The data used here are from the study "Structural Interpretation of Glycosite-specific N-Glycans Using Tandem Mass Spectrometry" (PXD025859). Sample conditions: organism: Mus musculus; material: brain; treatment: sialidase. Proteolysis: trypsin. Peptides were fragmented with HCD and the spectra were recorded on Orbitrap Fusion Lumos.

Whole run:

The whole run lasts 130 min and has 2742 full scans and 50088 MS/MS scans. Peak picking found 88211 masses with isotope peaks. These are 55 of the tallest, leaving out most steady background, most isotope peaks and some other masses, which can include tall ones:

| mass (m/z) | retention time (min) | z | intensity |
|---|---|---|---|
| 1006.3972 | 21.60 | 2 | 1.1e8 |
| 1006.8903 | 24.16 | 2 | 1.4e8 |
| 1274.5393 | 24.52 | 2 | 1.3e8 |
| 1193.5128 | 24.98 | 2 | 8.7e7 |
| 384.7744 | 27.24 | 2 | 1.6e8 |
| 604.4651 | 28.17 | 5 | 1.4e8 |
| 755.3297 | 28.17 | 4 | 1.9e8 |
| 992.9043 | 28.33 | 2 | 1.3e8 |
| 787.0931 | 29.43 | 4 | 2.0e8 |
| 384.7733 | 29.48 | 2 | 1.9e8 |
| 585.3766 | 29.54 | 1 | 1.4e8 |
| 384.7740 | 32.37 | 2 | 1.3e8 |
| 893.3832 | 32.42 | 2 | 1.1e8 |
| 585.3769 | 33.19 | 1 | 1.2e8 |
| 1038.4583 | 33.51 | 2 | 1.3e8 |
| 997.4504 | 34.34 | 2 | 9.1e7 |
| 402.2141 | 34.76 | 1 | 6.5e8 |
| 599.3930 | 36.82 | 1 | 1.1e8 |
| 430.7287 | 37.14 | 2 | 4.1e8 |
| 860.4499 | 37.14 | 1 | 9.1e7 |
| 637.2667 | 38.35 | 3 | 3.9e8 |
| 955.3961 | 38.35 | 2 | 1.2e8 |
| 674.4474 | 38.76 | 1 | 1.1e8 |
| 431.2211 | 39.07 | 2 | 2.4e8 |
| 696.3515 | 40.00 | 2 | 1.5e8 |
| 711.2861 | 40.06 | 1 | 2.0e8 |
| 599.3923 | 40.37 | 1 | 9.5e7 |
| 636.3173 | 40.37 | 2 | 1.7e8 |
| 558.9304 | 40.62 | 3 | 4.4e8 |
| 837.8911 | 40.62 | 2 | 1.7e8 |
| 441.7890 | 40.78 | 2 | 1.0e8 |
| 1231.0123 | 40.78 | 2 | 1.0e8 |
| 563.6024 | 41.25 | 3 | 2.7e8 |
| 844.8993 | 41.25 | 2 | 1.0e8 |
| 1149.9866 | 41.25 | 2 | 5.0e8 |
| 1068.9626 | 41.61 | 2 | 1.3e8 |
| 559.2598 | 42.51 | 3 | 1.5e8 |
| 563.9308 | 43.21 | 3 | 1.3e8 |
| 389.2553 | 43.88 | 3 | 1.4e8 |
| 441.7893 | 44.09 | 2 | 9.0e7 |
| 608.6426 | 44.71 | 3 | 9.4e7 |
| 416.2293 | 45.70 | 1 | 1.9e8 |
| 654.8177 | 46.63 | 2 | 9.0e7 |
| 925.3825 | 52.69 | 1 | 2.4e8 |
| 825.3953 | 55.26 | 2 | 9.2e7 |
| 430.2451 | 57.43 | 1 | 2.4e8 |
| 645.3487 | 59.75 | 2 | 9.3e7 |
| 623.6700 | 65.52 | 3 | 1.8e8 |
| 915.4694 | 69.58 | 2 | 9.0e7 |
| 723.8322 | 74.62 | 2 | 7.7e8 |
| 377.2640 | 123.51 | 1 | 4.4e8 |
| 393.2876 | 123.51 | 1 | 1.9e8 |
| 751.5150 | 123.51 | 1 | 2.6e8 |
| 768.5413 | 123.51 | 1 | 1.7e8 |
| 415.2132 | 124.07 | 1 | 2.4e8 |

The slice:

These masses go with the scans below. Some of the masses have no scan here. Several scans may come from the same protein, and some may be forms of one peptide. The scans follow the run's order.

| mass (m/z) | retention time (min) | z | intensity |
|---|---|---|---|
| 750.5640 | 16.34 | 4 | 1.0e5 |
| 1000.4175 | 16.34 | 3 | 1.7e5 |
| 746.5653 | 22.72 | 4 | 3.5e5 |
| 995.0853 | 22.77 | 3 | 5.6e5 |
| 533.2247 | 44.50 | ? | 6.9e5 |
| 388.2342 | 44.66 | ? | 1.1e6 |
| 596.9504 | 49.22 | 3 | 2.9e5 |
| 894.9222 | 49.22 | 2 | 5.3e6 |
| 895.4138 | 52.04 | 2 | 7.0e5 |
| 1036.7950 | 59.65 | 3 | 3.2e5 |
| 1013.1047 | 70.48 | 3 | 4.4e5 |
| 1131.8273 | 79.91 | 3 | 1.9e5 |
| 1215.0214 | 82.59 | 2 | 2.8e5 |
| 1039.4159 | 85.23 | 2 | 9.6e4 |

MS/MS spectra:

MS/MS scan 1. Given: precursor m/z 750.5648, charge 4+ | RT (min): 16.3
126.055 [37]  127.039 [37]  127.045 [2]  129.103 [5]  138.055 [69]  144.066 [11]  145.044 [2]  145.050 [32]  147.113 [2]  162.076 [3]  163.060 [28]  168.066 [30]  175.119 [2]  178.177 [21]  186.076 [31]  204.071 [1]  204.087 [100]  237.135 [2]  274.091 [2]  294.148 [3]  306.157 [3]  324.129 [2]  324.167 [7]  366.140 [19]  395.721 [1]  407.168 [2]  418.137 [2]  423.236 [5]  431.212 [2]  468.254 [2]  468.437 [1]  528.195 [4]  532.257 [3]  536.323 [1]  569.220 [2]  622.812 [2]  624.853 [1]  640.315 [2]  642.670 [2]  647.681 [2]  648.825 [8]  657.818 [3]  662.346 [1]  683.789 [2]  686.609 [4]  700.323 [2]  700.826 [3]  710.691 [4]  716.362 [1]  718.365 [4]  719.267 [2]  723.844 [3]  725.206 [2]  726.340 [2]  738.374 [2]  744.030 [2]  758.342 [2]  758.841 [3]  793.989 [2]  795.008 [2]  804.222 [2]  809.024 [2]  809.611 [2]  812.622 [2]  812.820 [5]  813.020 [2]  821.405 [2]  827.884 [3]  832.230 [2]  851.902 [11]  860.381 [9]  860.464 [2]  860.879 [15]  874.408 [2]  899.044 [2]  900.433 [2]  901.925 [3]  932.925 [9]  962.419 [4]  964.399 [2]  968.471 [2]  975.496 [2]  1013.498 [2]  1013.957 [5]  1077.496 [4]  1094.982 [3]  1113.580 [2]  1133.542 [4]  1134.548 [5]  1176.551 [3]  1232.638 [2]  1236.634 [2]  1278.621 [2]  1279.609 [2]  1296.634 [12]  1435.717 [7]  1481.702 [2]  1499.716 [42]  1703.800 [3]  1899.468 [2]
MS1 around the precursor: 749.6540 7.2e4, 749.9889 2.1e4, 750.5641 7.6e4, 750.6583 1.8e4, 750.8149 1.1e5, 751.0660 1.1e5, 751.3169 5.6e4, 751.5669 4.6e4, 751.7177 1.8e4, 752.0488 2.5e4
Putative IDs:
1) VSHVLN(HexNAc2Hex8)DTHM(ox)K [strong, 90%]
What each peak is: y1 147.113, y2 294.148, y3 431.212, y4 532.257, y7 874.408, b3 324.167, b4 423.236, b5 536.323, y1-H2O 129.103, y4-CH4SO 468.254, b3-H2O 306.157, oxonium HexNAc fragment 138.055, oxonium HexNAc fragment 144.066, oxonium HexNAc-2H2O 168.066, oxonium HexNAc-H2O 186.076, oxonium HexNAc 204.087, oxonium HexHexNAc 366.140, oxonium Hex2HexNAc 528.195, Y0 2+ 648.825, Y2 2+ 851.902, Y3 2+ 932.925, Y4 2+ 1013.957, Y5 2+ 1094.982, Y0 1296.634, Y1 1499.716, int. HV 237.135

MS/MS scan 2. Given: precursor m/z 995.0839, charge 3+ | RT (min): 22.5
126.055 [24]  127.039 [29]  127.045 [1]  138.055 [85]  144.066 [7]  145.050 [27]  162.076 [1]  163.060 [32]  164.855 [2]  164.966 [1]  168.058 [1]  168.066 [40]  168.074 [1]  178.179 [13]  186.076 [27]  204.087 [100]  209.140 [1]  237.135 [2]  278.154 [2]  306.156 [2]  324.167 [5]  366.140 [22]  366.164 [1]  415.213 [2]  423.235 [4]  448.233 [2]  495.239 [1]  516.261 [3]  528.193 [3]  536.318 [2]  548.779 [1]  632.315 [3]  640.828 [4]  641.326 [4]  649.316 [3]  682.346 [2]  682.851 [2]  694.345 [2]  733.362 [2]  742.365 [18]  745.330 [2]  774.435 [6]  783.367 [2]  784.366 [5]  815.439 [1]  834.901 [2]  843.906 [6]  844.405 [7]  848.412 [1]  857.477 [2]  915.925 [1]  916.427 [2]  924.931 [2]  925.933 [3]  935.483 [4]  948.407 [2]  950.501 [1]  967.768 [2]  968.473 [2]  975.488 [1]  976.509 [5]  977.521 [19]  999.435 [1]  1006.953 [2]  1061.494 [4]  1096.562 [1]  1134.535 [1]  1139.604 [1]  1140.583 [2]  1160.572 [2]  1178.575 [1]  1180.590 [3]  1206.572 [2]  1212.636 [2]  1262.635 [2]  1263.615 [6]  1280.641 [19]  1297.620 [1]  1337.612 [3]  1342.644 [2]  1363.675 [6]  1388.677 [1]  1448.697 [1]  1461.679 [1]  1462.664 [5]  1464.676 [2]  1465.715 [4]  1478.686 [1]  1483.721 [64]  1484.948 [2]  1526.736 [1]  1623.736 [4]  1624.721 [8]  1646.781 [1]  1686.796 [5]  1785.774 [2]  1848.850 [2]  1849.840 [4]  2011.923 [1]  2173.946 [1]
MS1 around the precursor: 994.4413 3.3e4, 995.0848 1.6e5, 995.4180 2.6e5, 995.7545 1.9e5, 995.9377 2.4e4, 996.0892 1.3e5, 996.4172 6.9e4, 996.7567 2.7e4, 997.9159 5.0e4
Putative IDs:
1) VSHVLN(HexNAc2Hex8)DTHMK [strong, 90%]
What each peak is: y2 278.154, y3 415.213, y4 516.261, y6 745.330, b3 324.167, b4 423.235, b5 536.318, b10 1134.535, b3-H2O 306.156, oxonium HexNAc fragment 138.055, oxonium HexNAc fragment 144.066, oxonium HexNAc-2H2O 168.066, oxonium HexNAc-H2O 186.076, oxonium HexNAc 204.087, oxonium HexHexNAc 366.140, oxonium Hex2HexNAc 528.193, Y0 2+ 640.828, Y1 2+ 742.365, Y2 2+ 843.906, Y3 2+ 924.931, Y0 1280.641, Y1 1483.721, Y2 1686.796, Y3 1848.850, int. HV-CO 209.140, int. HV 237.135, Y0 2+ isotope 641.326, Y2 2+ isotope 844.405, Y3 isotope 1849.840

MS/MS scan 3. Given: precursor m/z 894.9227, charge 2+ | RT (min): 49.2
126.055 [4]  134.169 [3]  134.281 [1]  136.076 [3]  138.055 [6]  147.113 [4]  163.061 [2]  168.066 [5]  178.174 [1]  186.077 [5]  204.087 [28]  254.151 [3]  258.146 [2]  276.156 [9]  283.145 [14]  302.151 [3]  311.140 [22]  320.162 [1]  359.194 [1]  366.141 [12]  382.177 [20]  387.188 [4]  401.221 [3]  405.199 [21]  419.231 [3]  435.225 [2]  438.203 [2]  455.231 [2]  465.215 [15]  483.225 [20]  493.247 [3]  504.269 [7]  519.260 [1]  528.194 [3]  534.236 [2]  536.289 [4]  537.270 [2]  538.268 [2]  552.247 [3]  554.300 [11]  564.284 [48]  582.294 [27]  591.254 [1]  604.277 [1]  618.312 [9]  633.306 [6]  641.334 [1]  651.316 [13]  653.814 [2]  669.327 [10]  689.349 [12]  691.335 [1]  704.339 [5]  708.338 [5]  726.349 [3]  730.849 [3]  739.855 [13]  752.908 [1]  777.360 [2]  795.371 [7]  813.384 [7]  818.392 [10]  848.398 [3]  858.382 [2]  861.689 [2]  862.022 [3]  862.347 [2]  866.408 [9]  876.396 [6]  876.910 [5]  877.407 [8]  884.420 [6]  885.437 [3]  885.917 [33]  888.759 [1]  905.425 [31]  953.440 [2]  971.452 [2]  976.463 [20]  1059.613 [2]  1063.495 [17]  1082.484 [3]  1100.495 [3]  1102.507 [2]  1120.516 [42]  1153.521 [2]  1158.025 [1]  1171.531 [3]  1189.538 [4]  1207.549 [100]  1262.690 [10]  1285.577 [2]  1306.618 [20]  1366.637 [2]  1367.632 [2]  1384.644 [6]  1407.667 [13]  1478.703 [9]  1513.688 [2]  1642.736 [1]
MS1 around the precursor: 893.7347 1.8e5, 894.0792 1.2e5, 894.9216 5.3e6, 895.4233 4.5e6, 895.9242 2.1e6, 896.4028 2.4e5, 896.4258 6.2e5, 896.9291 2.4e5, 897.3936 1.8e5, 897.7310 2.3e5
Putative IDs:
1) YFATVSGSASEANVEEK [very strong, 99%]
What each peak is: y1 147.113, y2 276.156, y3 405.199, y4 504.269, y5 618.312, y6 689.349, y7 818.392, y8 905.425, y9 976.463, y10 1063.495, y11 1120.516, y12 1207.549, y12 2+ 604.277, y13 1306.618, y13 2+ 653.814, y14 1407.667, y14 2+ 704.339, y15 1478.703, y15 2+ 739.855, b2 311.140, b3 382.177, b4 483.225, b5 582.294, b6 669.327, b7 726.349, b8 813.384, b9 884.420, b10 971.452, b11 1100.495, b12 1171.531, b13 1285.577, b14 1384.644, b15 1513.688, b16 1642.736, y2-H2O 258.146, y3-H2O 387.188, y11-H2O 1102.507, y11-NH3 2+ 552.247, y12-H2O 1189.538, y15-H2O 2+ 730.849, b4-H2O 465.215, b5-H2O 564.284, b6-H2O 651.316, b7-H2O 708.338, b8-H2O 795.371, b9-H2O 866.408, b10-H2O 953.440, b11-H2O 1082.484, b12-H2O 1153.521, b14-H2O 1366.637, a2 283.145, a4 455.231, a5 554.300, a6 641.334, parent-H2O 2+ 885.917, int. FAT-H2O 302.151, int. FAT 320.162, int. ATVS 359.194, int. FATV 419.231, immonium Y 136.076, b14-H2O isotope 1367.632

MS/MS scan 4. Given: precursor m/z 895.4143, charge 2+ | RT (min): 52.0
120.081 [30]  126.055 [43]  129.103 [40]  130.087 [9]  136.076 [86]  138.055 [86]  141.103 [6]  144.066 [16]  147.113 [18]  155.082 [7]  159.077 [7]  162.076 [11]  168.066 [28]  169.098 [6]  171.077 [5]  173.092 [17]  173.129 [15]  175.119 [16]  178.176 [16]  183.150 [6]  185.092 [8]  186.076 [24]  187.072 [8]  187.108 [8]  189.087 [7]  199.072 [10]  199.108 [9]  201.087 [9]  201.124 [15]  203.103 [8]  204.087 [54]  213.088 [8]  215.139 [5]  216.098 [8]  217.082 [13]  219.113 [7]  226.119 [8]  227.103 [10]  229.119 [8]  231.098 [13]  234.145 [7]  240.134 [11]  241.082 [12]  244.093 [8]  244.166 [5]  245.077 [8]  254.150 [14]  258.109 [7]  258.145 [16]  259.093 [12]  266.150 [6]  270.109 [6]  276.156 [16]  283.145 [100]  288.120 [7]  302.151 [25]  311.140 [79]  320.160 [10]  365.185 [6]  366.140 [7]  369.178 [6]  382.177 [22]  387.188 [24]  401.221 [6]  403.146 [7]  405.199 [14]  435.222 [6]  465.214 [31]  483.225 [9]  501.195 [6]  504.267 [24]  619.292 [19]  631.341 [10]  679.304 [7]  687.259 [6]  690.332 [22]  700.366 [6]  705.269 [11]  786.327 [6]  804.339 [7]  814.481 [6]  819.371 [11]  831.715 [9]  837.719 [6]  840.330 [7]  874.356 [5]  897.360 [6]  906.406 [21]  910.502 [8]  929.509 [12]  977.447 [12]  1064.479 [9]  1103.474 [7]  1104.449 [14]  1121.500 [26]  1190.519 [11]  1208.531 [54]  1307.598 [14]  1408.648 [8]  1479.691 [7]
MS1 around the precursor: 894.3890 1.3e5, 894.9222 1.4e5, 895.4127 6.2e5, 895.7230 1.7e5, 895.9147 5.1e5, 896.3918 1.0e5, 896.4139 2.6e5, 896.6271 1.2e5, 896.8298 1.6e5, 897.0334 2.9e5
Compared with scan 3, the neutral mass is about 0.98 Da heavier. Recurring here: that scan's b2, b3, b4, y1, y2, y3 and y4. Shifted by that mass: scan 3's y5 to 619.292, y6 to 690.332, y7 to 819.371, y8 to 906.406, y9 to 977.447.
Putative IDs:
1) YFATVSGSASEAN(deam)VEEK [very strong, 99%]
What each peak is: y1 147.113, y2 276.156, y3 405.199, y4 504.267, y5 619.292, y6 690.332, y7 819.371, y8 906.406, y9 977.447, y10 1064.479, y11 1121.500, y12 1208.531, y13 1307.598, y14 1408.648, y15 1479.691, b2 311.140, b3 382.177, b4 483.225, y1-H2O 129.103, y1-NH3 130.087, y2-H2O 258.145, y3-H2O 387.188, y12-H2O 1190.519, b4-H2O 465.214, a2 283.145, int. AT-H2O 155.082, int. SA 159.077, int. VS-H2O 169.098, int. AT 173.092, int. TV-CO 173.129, int. AN(deam) 187.072, int. VS 187.108, int. SE-CO 189.087, int. SE-H2O 199.072, int. EA 201.087, int. TV 201.124, int. GSA 216.098, int. SE 217.082, int. FA 219.113, int. VE 229.119, int. EE-CO 231.098, int. EE-H2O 241.082, int. EE 259.093, int. ASE-H2O 270.109, int. ASE 288.120, int. FAT-H2O 302.151, int. FAT 320.160, int. SEAN(deam) 403.146, immonium F 120.081, immonium Y 136.076

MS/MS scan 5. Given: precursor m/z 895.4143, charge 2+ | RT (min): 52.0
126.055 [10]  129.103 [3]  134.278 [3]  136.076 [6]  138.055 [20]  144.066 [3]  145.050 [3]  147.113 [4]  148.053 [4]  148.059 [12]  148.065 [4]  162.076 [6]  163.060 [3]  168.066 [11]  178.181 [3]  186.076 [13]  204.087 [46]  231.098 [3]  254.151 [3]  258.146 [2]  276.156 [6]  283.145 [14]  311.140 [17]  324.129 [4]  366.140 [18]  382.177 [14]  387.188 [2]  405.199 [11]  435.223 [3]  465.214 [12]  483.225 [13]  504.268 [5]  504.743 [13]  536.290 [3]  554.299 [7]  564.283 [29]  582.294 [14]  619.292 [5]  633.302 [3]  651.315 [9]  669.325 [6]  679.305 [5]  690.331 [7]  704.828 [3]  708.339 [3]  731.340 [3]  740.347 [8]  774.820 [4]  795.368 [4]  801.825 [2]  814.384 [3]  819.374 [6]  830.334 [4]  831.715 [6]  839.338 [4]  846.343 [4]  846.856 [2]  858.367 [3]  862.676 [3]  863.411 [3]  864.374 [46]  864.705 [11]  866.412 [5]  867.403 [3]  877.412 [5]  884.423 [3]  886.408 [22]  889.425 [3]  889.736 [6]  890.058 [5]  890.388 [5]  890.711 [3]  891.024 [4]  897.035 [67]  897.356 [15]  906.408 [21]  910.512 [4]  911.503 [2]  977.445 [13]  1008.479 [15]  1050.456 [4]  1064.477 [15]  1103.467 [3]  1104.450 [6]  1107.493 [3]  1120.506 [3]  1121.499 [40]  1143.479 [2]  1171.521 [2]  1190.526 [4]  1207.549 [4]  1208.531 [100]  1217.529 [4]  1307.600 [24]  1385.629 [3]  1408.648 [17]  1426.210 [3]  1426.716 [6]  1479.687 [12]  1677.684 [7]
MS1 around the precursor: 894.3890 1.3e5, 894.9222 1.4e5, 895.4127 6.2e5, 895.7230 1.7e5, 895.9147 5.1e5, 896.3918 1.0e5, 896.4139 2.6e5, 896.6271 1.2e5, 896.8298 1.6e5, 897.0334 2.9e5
The same precursor as scan 4 and at about the same time. Recurring here: scan 4's y8, y9, y10, y11, y12, y13, y14 and y15.
Putative IDs:
1) YFATVSGSASEAN(deam)VEEK [very strong, 99%]
What each peak is: y1 147.113, y2 276.156, y3 405.199, y4 504.268, y5 619.292, y6 690.331, y7 819.374, y8 906.408, y9 977.445, y10 1064.477, y11 1121.499, y12 1208.531, y13 1307.600, y14 1408.648, y14 2+ 704.828, y15 1479.687, y15 2+ 740.347, b2 311.140, b3 382.177, b4 483.225, b5 582.294, b6 669.325, b9 884.423, b12 1171.521, b14 1385.629, y1-H2O 129.103, y2-H2O 258.146, y3-H2O 387.188, y12-H2O 1190.526, y15-H2O 2+ 731.340, b4-H2O 465.214, b5-H2O 564.283, b6-H2O 651.315, b7-H2O 708.339, b8-H2O 795.368, b9-H2O 866.412, a2 283.145, a5 554.299, parent-H2O 2+ 886.408, immonium Y 136.076

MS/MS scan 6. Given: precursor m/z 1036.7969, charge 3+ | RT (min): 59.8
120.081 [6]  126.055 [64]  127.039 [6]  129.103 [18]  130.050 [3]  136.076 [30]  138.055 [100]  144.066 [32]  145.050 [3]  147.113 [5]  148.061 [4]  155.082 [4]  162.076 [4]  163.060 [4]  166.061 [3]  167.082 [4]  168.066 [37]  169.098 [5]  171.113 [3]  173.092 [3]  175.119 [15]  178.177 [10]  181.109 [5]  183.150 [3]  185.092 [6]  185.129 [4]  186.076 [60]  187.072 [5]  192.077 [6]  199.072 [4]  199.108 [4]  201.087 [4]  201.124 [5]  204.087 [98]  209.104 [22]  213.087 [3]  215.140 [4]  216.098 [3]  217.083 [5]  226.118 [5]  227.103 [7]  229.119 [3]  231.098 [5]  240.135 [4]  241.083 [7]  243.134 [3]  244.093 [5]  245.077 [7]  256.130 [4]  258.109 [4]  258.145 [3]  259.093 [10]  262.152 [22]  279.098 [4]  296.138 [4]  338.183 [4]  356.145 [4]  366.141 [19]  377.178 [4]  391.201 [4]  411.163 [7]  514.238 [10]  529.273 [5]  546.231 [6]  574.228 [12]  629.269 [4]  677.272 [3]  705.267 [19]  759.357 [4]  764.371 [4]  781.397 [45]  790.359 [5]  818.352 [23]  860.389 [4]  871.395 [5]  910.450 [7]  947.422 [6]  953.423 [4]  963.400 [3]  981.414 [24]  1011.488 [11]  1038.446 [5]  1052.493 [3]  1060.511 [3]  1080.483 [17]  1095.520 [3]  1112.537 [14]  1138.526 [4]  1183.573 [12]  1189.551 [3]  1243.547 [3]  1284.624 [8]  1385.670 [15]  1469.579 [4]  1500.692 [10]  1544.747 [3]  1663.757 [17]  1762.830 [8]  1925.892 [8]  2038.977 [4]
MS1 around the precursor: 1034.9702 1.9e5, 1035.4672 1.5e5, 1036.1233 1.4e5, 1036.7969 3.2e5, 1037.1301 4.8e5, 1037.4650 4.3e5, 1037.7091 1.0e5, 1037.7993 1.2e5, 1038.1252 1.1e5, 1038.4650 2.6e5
Putative IDs: not identified

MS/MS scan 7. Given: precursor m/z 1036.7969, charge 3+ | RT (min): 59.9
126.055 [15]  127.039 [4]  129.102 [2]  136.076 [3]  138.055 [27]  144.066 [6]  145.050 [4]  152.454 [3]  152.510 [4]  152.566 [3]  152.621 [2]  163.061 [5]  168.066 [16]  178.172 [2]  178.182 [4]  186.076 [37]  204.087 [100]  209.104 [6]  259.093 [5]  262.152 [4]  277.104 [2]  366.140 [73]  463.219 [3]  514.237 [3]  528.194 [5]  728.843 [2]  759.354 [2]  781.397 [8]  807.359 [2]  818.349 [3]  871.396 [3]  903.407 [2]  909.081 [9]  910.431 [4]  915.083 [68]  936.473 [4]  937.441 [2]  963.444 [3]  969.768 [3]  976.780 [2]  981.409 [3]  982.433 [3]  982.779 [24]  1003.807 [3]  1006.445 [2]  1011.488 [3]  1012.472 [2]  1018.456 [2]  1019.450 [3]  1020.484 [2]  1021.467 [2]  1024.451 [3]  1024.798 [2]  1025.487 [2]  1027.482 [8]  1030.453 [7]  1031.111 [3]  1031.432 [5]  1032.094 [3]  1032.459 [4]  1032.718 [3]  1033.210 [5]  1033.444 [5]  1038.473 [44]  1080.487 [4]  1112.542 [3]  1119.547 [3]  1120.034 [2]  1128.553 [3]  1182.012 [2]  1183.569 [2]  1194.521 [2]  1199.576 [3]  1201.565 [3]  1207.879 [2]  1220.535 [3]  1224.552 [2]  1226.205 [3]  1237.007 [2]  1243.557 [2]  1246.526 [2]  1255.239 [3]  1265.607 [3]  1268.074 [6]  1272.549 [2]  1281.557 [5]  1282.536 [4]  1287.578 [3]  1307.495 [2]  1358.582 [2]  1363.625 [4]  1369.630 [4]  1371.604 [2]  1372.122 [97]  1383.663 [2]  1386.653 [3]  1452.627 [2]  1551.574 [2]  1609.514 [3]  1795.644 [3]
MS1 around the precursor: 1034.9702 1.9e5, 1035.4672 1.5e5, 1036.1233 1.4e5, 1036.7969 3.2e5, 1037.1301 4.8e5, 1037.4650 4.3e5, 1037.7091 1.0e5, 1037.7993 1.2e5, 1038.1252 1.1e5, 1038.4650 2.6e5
Putative IDs:
1) AHSDYMLYVYDTTATTEPAVHDSR, carrying O-linked sugar of composition HexNAc1Hex1 (+365.132 Da) at an undetermined site [strong, 90%]
What each peak is: y2 262.152, y4 514.237, y7 781.397, y8 910.431, y9 1011.488, y10 1112.542, y11 1183.569, y17 2+ 963.444, y21 2+ 1224.552, y22 2+ 1268.074, b2 209.104, b7 818.349, b8 981.409, b9 1080.487, b10 1243.557, b11 1358.582, b18 2+ 1030.453, b14-H2O 2+ 807.359, oxonium HexNAc fragment 138.055, oxonium HexNAc fragment 144.066, oxonium HexNAc-2H2O 168.066, oxonium HexNAc-H2O 186.076, oxonium HexNAc 204.087, oxonium HexHexNAc 366.140, Y0 3+ 915.083, Y1 3+ 982.779, Y0 2+ 1372.122, immonium Y 136.076

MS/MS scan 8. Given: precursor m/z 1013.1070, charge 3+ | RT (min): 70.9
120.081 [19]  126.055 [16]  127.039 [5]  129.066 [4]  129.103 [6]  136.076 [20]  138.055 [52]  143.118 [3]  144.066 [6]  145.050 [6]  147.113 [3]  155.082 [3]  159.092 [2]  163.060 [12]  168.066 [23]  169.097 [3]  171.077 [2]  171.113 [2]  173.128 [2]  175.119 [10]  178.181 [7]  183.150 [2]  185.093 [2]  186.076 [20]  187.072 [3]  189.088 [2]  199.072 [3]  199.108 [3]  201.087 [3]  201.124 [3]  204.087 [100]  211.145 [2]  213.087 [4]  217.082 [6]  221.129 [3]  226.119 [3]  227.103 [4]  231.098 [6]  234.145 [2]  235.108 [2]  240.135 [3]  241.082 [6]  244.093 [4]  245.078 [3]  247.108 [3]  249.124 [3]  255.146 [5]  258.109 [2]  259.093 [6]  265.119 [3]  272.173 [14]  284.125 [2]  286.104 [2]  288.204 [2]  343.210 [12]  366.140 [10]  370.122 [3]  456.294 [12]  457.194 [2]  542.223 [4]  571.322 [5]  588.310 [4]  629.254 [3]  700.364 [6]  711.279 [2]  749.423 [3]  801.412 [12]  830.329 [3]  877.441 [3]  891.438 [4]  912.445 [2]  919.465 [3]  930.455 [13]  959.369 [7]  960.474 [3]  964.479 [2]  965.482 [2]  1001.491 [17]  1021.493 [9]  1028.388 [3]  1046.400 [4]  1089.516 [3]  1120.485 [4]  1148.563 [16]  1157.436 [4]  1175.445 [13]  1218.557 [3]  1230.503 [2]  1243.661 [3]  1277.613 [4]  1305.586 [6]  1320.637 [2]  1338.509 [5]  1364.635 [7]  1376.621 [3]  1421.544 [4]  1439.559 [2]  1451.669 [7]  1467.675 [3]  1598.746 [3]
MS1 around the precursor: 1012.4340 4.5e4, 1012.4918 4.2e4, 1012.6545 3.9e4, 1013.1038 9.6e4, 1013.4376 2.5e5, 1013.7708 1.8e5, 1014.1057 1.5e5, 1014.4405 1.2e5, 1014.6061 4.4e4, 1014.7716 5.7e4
Putative IDs:
1) TDSTHSSNESEYTFSSEFAETEDIAPR [very strong, 99%]
What each peak is: y1 175.119, y2 272.173, y3 343.210, y4 456.294, y5 571.322, y6 700.364, y7 801.412, y8 930.455, y9 1001.491, y10 1148.563, y11 1277.613, y12 1364.635, y13 1451.669, y14 1598.746, b2 217.082, b5 542.223, b6 629.254, b8 830.329, b9 959.369, b10 1046.400, b11 1175.445, b12 1338.509, b13 1439.559, y2-NH3 255.146, y8-H2O 912.445, b2-H2O 199.072, b3-H2O 286.104, b10-H2O 1028.388, b11-H2O 1157.436, b13-H2O 1421.544, b13-H2O 2+ 711.279, a2 189.088, immonium F 120.081, immonium Y 136.076

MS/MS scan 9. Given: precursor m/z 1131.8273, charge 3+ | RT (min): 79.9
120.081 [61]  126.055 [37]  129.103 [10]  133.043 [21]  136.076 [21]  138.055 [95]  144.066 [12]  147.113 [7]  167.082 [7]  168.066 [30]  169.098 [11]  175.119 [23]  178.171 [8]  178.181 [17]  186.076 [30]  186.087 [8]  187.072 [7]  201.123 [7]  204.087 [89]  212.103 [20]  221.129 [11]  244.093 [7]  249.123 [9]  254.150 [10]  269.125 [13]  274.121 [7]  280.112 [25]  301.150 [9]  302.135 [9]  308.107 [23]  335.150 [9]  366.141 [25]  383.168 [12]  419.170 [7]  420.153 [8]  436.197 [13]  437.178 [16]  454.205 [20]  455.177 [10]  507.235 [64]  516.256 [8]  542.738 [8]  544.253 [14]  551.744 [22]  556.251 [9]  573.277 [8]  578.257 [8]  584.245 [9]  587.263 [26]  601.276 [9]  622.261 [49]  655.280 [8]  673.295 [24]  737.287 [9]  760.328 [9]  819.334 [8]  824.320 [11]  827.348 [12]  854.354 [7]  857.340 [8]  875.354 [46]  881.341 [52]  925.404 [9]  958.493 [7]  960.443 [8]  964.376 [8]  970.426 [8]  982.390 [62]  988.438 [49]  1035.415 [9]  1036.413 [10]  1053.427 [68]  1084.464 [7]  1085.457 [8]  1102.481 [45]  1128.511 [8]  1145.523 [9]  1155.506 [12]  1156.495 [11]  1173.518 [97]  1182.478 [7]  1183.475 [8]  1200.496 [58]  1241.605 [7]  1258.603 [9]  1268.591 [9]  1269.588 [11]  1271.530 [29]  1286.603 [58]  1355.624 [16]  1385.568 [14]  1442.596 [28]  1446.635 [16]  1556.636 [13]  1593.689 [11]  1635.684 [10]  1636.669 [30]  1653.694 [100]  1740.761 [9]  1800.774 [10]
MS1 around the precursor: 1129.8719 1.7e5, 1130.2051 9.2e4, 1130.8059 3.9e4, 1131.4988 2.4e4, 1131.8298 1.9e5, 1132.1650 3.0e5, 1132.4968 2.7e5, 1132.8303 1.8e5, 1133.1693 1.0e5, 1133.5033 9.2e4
Putative IDs: no confident match

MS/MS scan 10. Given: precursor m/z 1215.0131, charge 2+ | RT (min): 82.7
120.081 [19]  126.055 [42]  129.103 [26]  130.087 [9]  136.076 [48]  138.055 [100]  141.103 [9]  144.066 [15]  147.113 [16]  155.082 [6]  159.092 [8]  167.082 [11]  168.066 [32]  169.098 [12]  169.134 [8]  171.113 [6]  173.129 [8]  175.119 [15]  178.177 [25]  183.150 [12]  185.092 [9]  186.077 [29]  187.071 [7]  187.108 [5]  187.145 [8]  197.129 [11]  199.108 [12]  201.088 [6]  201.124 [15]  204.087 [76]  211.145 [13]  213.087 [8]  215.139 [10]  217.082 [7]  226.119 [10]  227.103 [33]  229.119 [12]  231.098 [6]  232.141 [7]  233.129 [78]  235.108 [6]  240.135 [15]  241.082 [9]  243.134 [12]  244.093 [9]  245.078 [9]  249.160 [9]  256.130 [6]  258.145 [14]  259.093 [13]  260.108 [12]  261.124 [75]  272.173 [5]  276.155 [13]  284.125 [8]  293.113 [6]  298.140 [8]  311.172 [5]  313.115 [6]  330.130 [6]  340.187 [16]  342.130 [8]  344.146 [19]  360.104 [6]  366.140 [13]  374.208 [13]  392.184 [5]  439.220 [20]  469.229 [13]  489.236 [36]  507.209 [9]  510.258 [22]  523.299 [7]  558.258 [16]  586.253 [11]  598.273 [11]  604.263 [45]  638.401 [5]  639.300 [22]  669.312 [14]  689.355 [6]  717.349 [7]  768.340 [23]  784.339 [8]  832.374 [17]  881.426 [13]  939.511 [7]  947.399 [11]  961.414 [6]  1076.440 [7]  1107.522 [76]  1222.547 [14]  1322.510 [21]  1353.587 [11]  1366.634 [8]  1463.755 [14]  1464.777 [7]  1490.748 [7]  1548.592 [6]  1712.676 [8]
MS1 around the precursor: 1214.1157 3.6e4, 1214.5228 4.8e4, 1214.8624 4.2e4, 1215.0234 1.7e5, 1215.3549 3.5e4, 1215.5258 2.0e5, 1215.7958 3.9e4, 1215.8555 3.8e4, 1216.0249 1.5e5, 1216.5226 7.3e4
Putative IDs:
1) PYLDDIDDEMDPEIEEAYEK [strong, 90%]
What each peak is: y1 147.113, y2 276.155, y3 439.220, y4 510.258, y5 639.300, y6 768.340, y7 881.426, y9 1107.522, y10 1222.547, y11 1353.587, y14 1712.676, b2 261.124, b3 374.208, b4 489.236, b5 604.263, b6 717.349, b7 832.374, b8 947.399, b9 1076.440, b11 1322.510, b13 1548.592, y1-H2O 129.103, y1-NH3 130.087, y2-H2O 258.145, b5-H2O 586.253, a2 233.129, a6 689.355, int. EEA 330.130, int. PEI 340.187, int. DPE 342.130, int. LDD 344.146, int. DDE 360.104, int. YLD 392.184, int. PEIE 469.229, int. YLDD 507.209, int. PEIEE 598.273, int. PEIEEA 669.312, immonium Y 136.076

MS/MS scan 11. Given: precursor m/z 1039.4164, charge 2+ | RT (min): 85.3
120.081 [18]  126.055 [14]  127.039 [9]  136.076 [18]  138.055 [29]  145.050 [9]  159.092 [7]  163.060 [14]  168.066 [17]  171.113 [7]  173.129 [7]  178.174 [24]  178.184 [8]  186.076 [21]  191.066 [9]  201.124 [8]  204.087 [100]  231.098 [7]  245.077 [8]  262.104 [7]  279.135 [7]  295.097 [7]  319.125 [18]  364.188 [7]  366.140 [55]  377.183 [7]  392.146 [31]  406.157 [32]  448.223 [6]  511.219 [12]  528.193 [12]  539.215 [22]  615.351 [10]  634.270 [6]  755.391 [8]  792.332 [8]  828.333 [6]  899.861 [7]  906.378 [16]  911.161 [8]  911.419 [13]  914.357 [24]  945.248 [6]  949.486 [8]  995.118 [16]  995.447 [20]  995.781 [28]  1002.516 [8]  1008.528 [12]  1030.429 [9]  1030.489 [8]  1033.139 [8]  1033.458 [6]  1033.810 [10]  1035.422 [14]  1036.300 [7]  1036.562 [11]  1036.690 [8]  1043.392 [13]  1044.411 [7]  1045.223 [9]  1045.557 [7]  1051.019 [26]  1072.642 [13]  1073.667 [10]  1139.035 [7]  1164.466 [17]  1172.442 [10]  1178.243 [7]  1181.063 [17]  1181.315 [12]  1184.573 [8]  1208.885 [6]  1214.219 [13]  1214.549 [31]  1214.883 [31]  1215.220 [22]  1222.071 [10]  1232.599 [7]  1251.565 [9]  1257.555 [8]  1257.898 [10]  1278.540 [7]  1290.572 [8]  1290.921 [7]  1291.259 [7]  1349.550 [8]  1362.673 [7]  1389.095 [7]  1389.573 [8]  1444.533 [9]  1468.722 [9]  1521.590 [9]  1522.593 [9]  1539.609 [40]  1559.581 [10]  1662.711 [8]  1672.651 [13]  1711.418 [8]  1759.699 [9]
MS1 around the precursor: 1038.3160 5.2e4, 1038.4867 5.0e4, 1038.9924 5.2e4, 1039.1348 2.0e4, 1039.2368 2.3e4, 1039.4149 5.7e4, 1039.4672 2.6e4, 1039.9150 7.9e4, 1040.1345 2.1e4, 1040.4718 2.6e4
Putative IDs:
1) EDFFPDYEENGTDLSGAGD [very strong, 98%]
What each peak is: y2 191.066, y3 262.104, y4 319.125, y5 406.157, y7 634.270, y9 792.332, y10 906.378, y11 1035.422, y12 1164.466, y15 1539.609, b2 245.077, b3 392.146, b4 539.215, b7 914.357, b8 1043.392, b9 1172.442, b13 1559.581, b14 1672.651, b15 1759.699, y15-H2O 1521.590, y15-NH3 1522.593, a4 511.219, immonium F 120.081, immonium Y 136.076

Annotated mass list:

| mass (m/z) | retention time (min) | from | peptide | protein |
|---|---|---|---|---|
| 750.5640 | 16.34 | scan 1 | VSHVLN(HexNAc2Hex8)DTHM(ox)K | Plxnc1 |
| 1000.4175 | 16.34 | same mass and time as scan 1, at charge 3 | VSHVLN(HexNAc2Hex8)DTHM(ox)K | Plxnc1 |
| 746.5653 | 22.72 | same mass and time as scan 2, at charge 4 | VSHVLN(HexNAc2Hex8)DTHMK | Plxnc1 |
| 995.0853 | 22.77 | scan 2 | VSHVLN(HexNAc2Hex8)DTHMK | Plxnc1 |
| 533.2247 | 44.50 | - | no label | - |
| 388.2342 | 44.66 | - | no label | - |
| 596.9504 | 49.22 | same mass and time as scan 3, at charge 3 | YFATVSGSASEANVEEK | Myo5a |
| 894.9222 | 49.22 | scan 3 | YFATVSGSASEANVEEK | Myo5a |
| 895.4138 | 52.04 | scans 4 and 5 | YFATVSGSASEAN(deam)VEEK | Myo5a |
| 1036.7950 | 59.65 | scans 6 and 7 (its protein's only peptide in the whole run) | AHSDYMLYVYDTTATTEPAVHDSR with O-linked sugar of composition HexNAc1Hex1 (+365.132 Da) (unlocalised) | Cadm1 (rests on one peptide) |
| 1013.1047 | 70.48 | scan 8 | TDSTHSSNESEYTFSSEFAETEDIAPR | Myo5a |
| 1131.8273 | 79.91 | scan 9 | no label | - |
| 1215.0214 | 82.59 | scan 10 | PYLDDIDDEMDPEIEEAYEK | Paip1 |
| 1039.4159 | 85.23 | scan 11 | EDFFPDYEENGTDLSGAGD | Paip1 |

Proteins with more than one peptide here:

- Scans 3, 4, 5 and 8: 2 peptides of Unconventional myosin-Va (Myo5a, Q99104). These scans cover residues 179-195 and 1113-1139 of its 1853 residues.
- Scans 10 and 11: 2 peptides of Polyadenylate-binding protein-interacting protein 1 (Paip1, Q8VE62). These scans cover residues 351-389 of its 400 residues.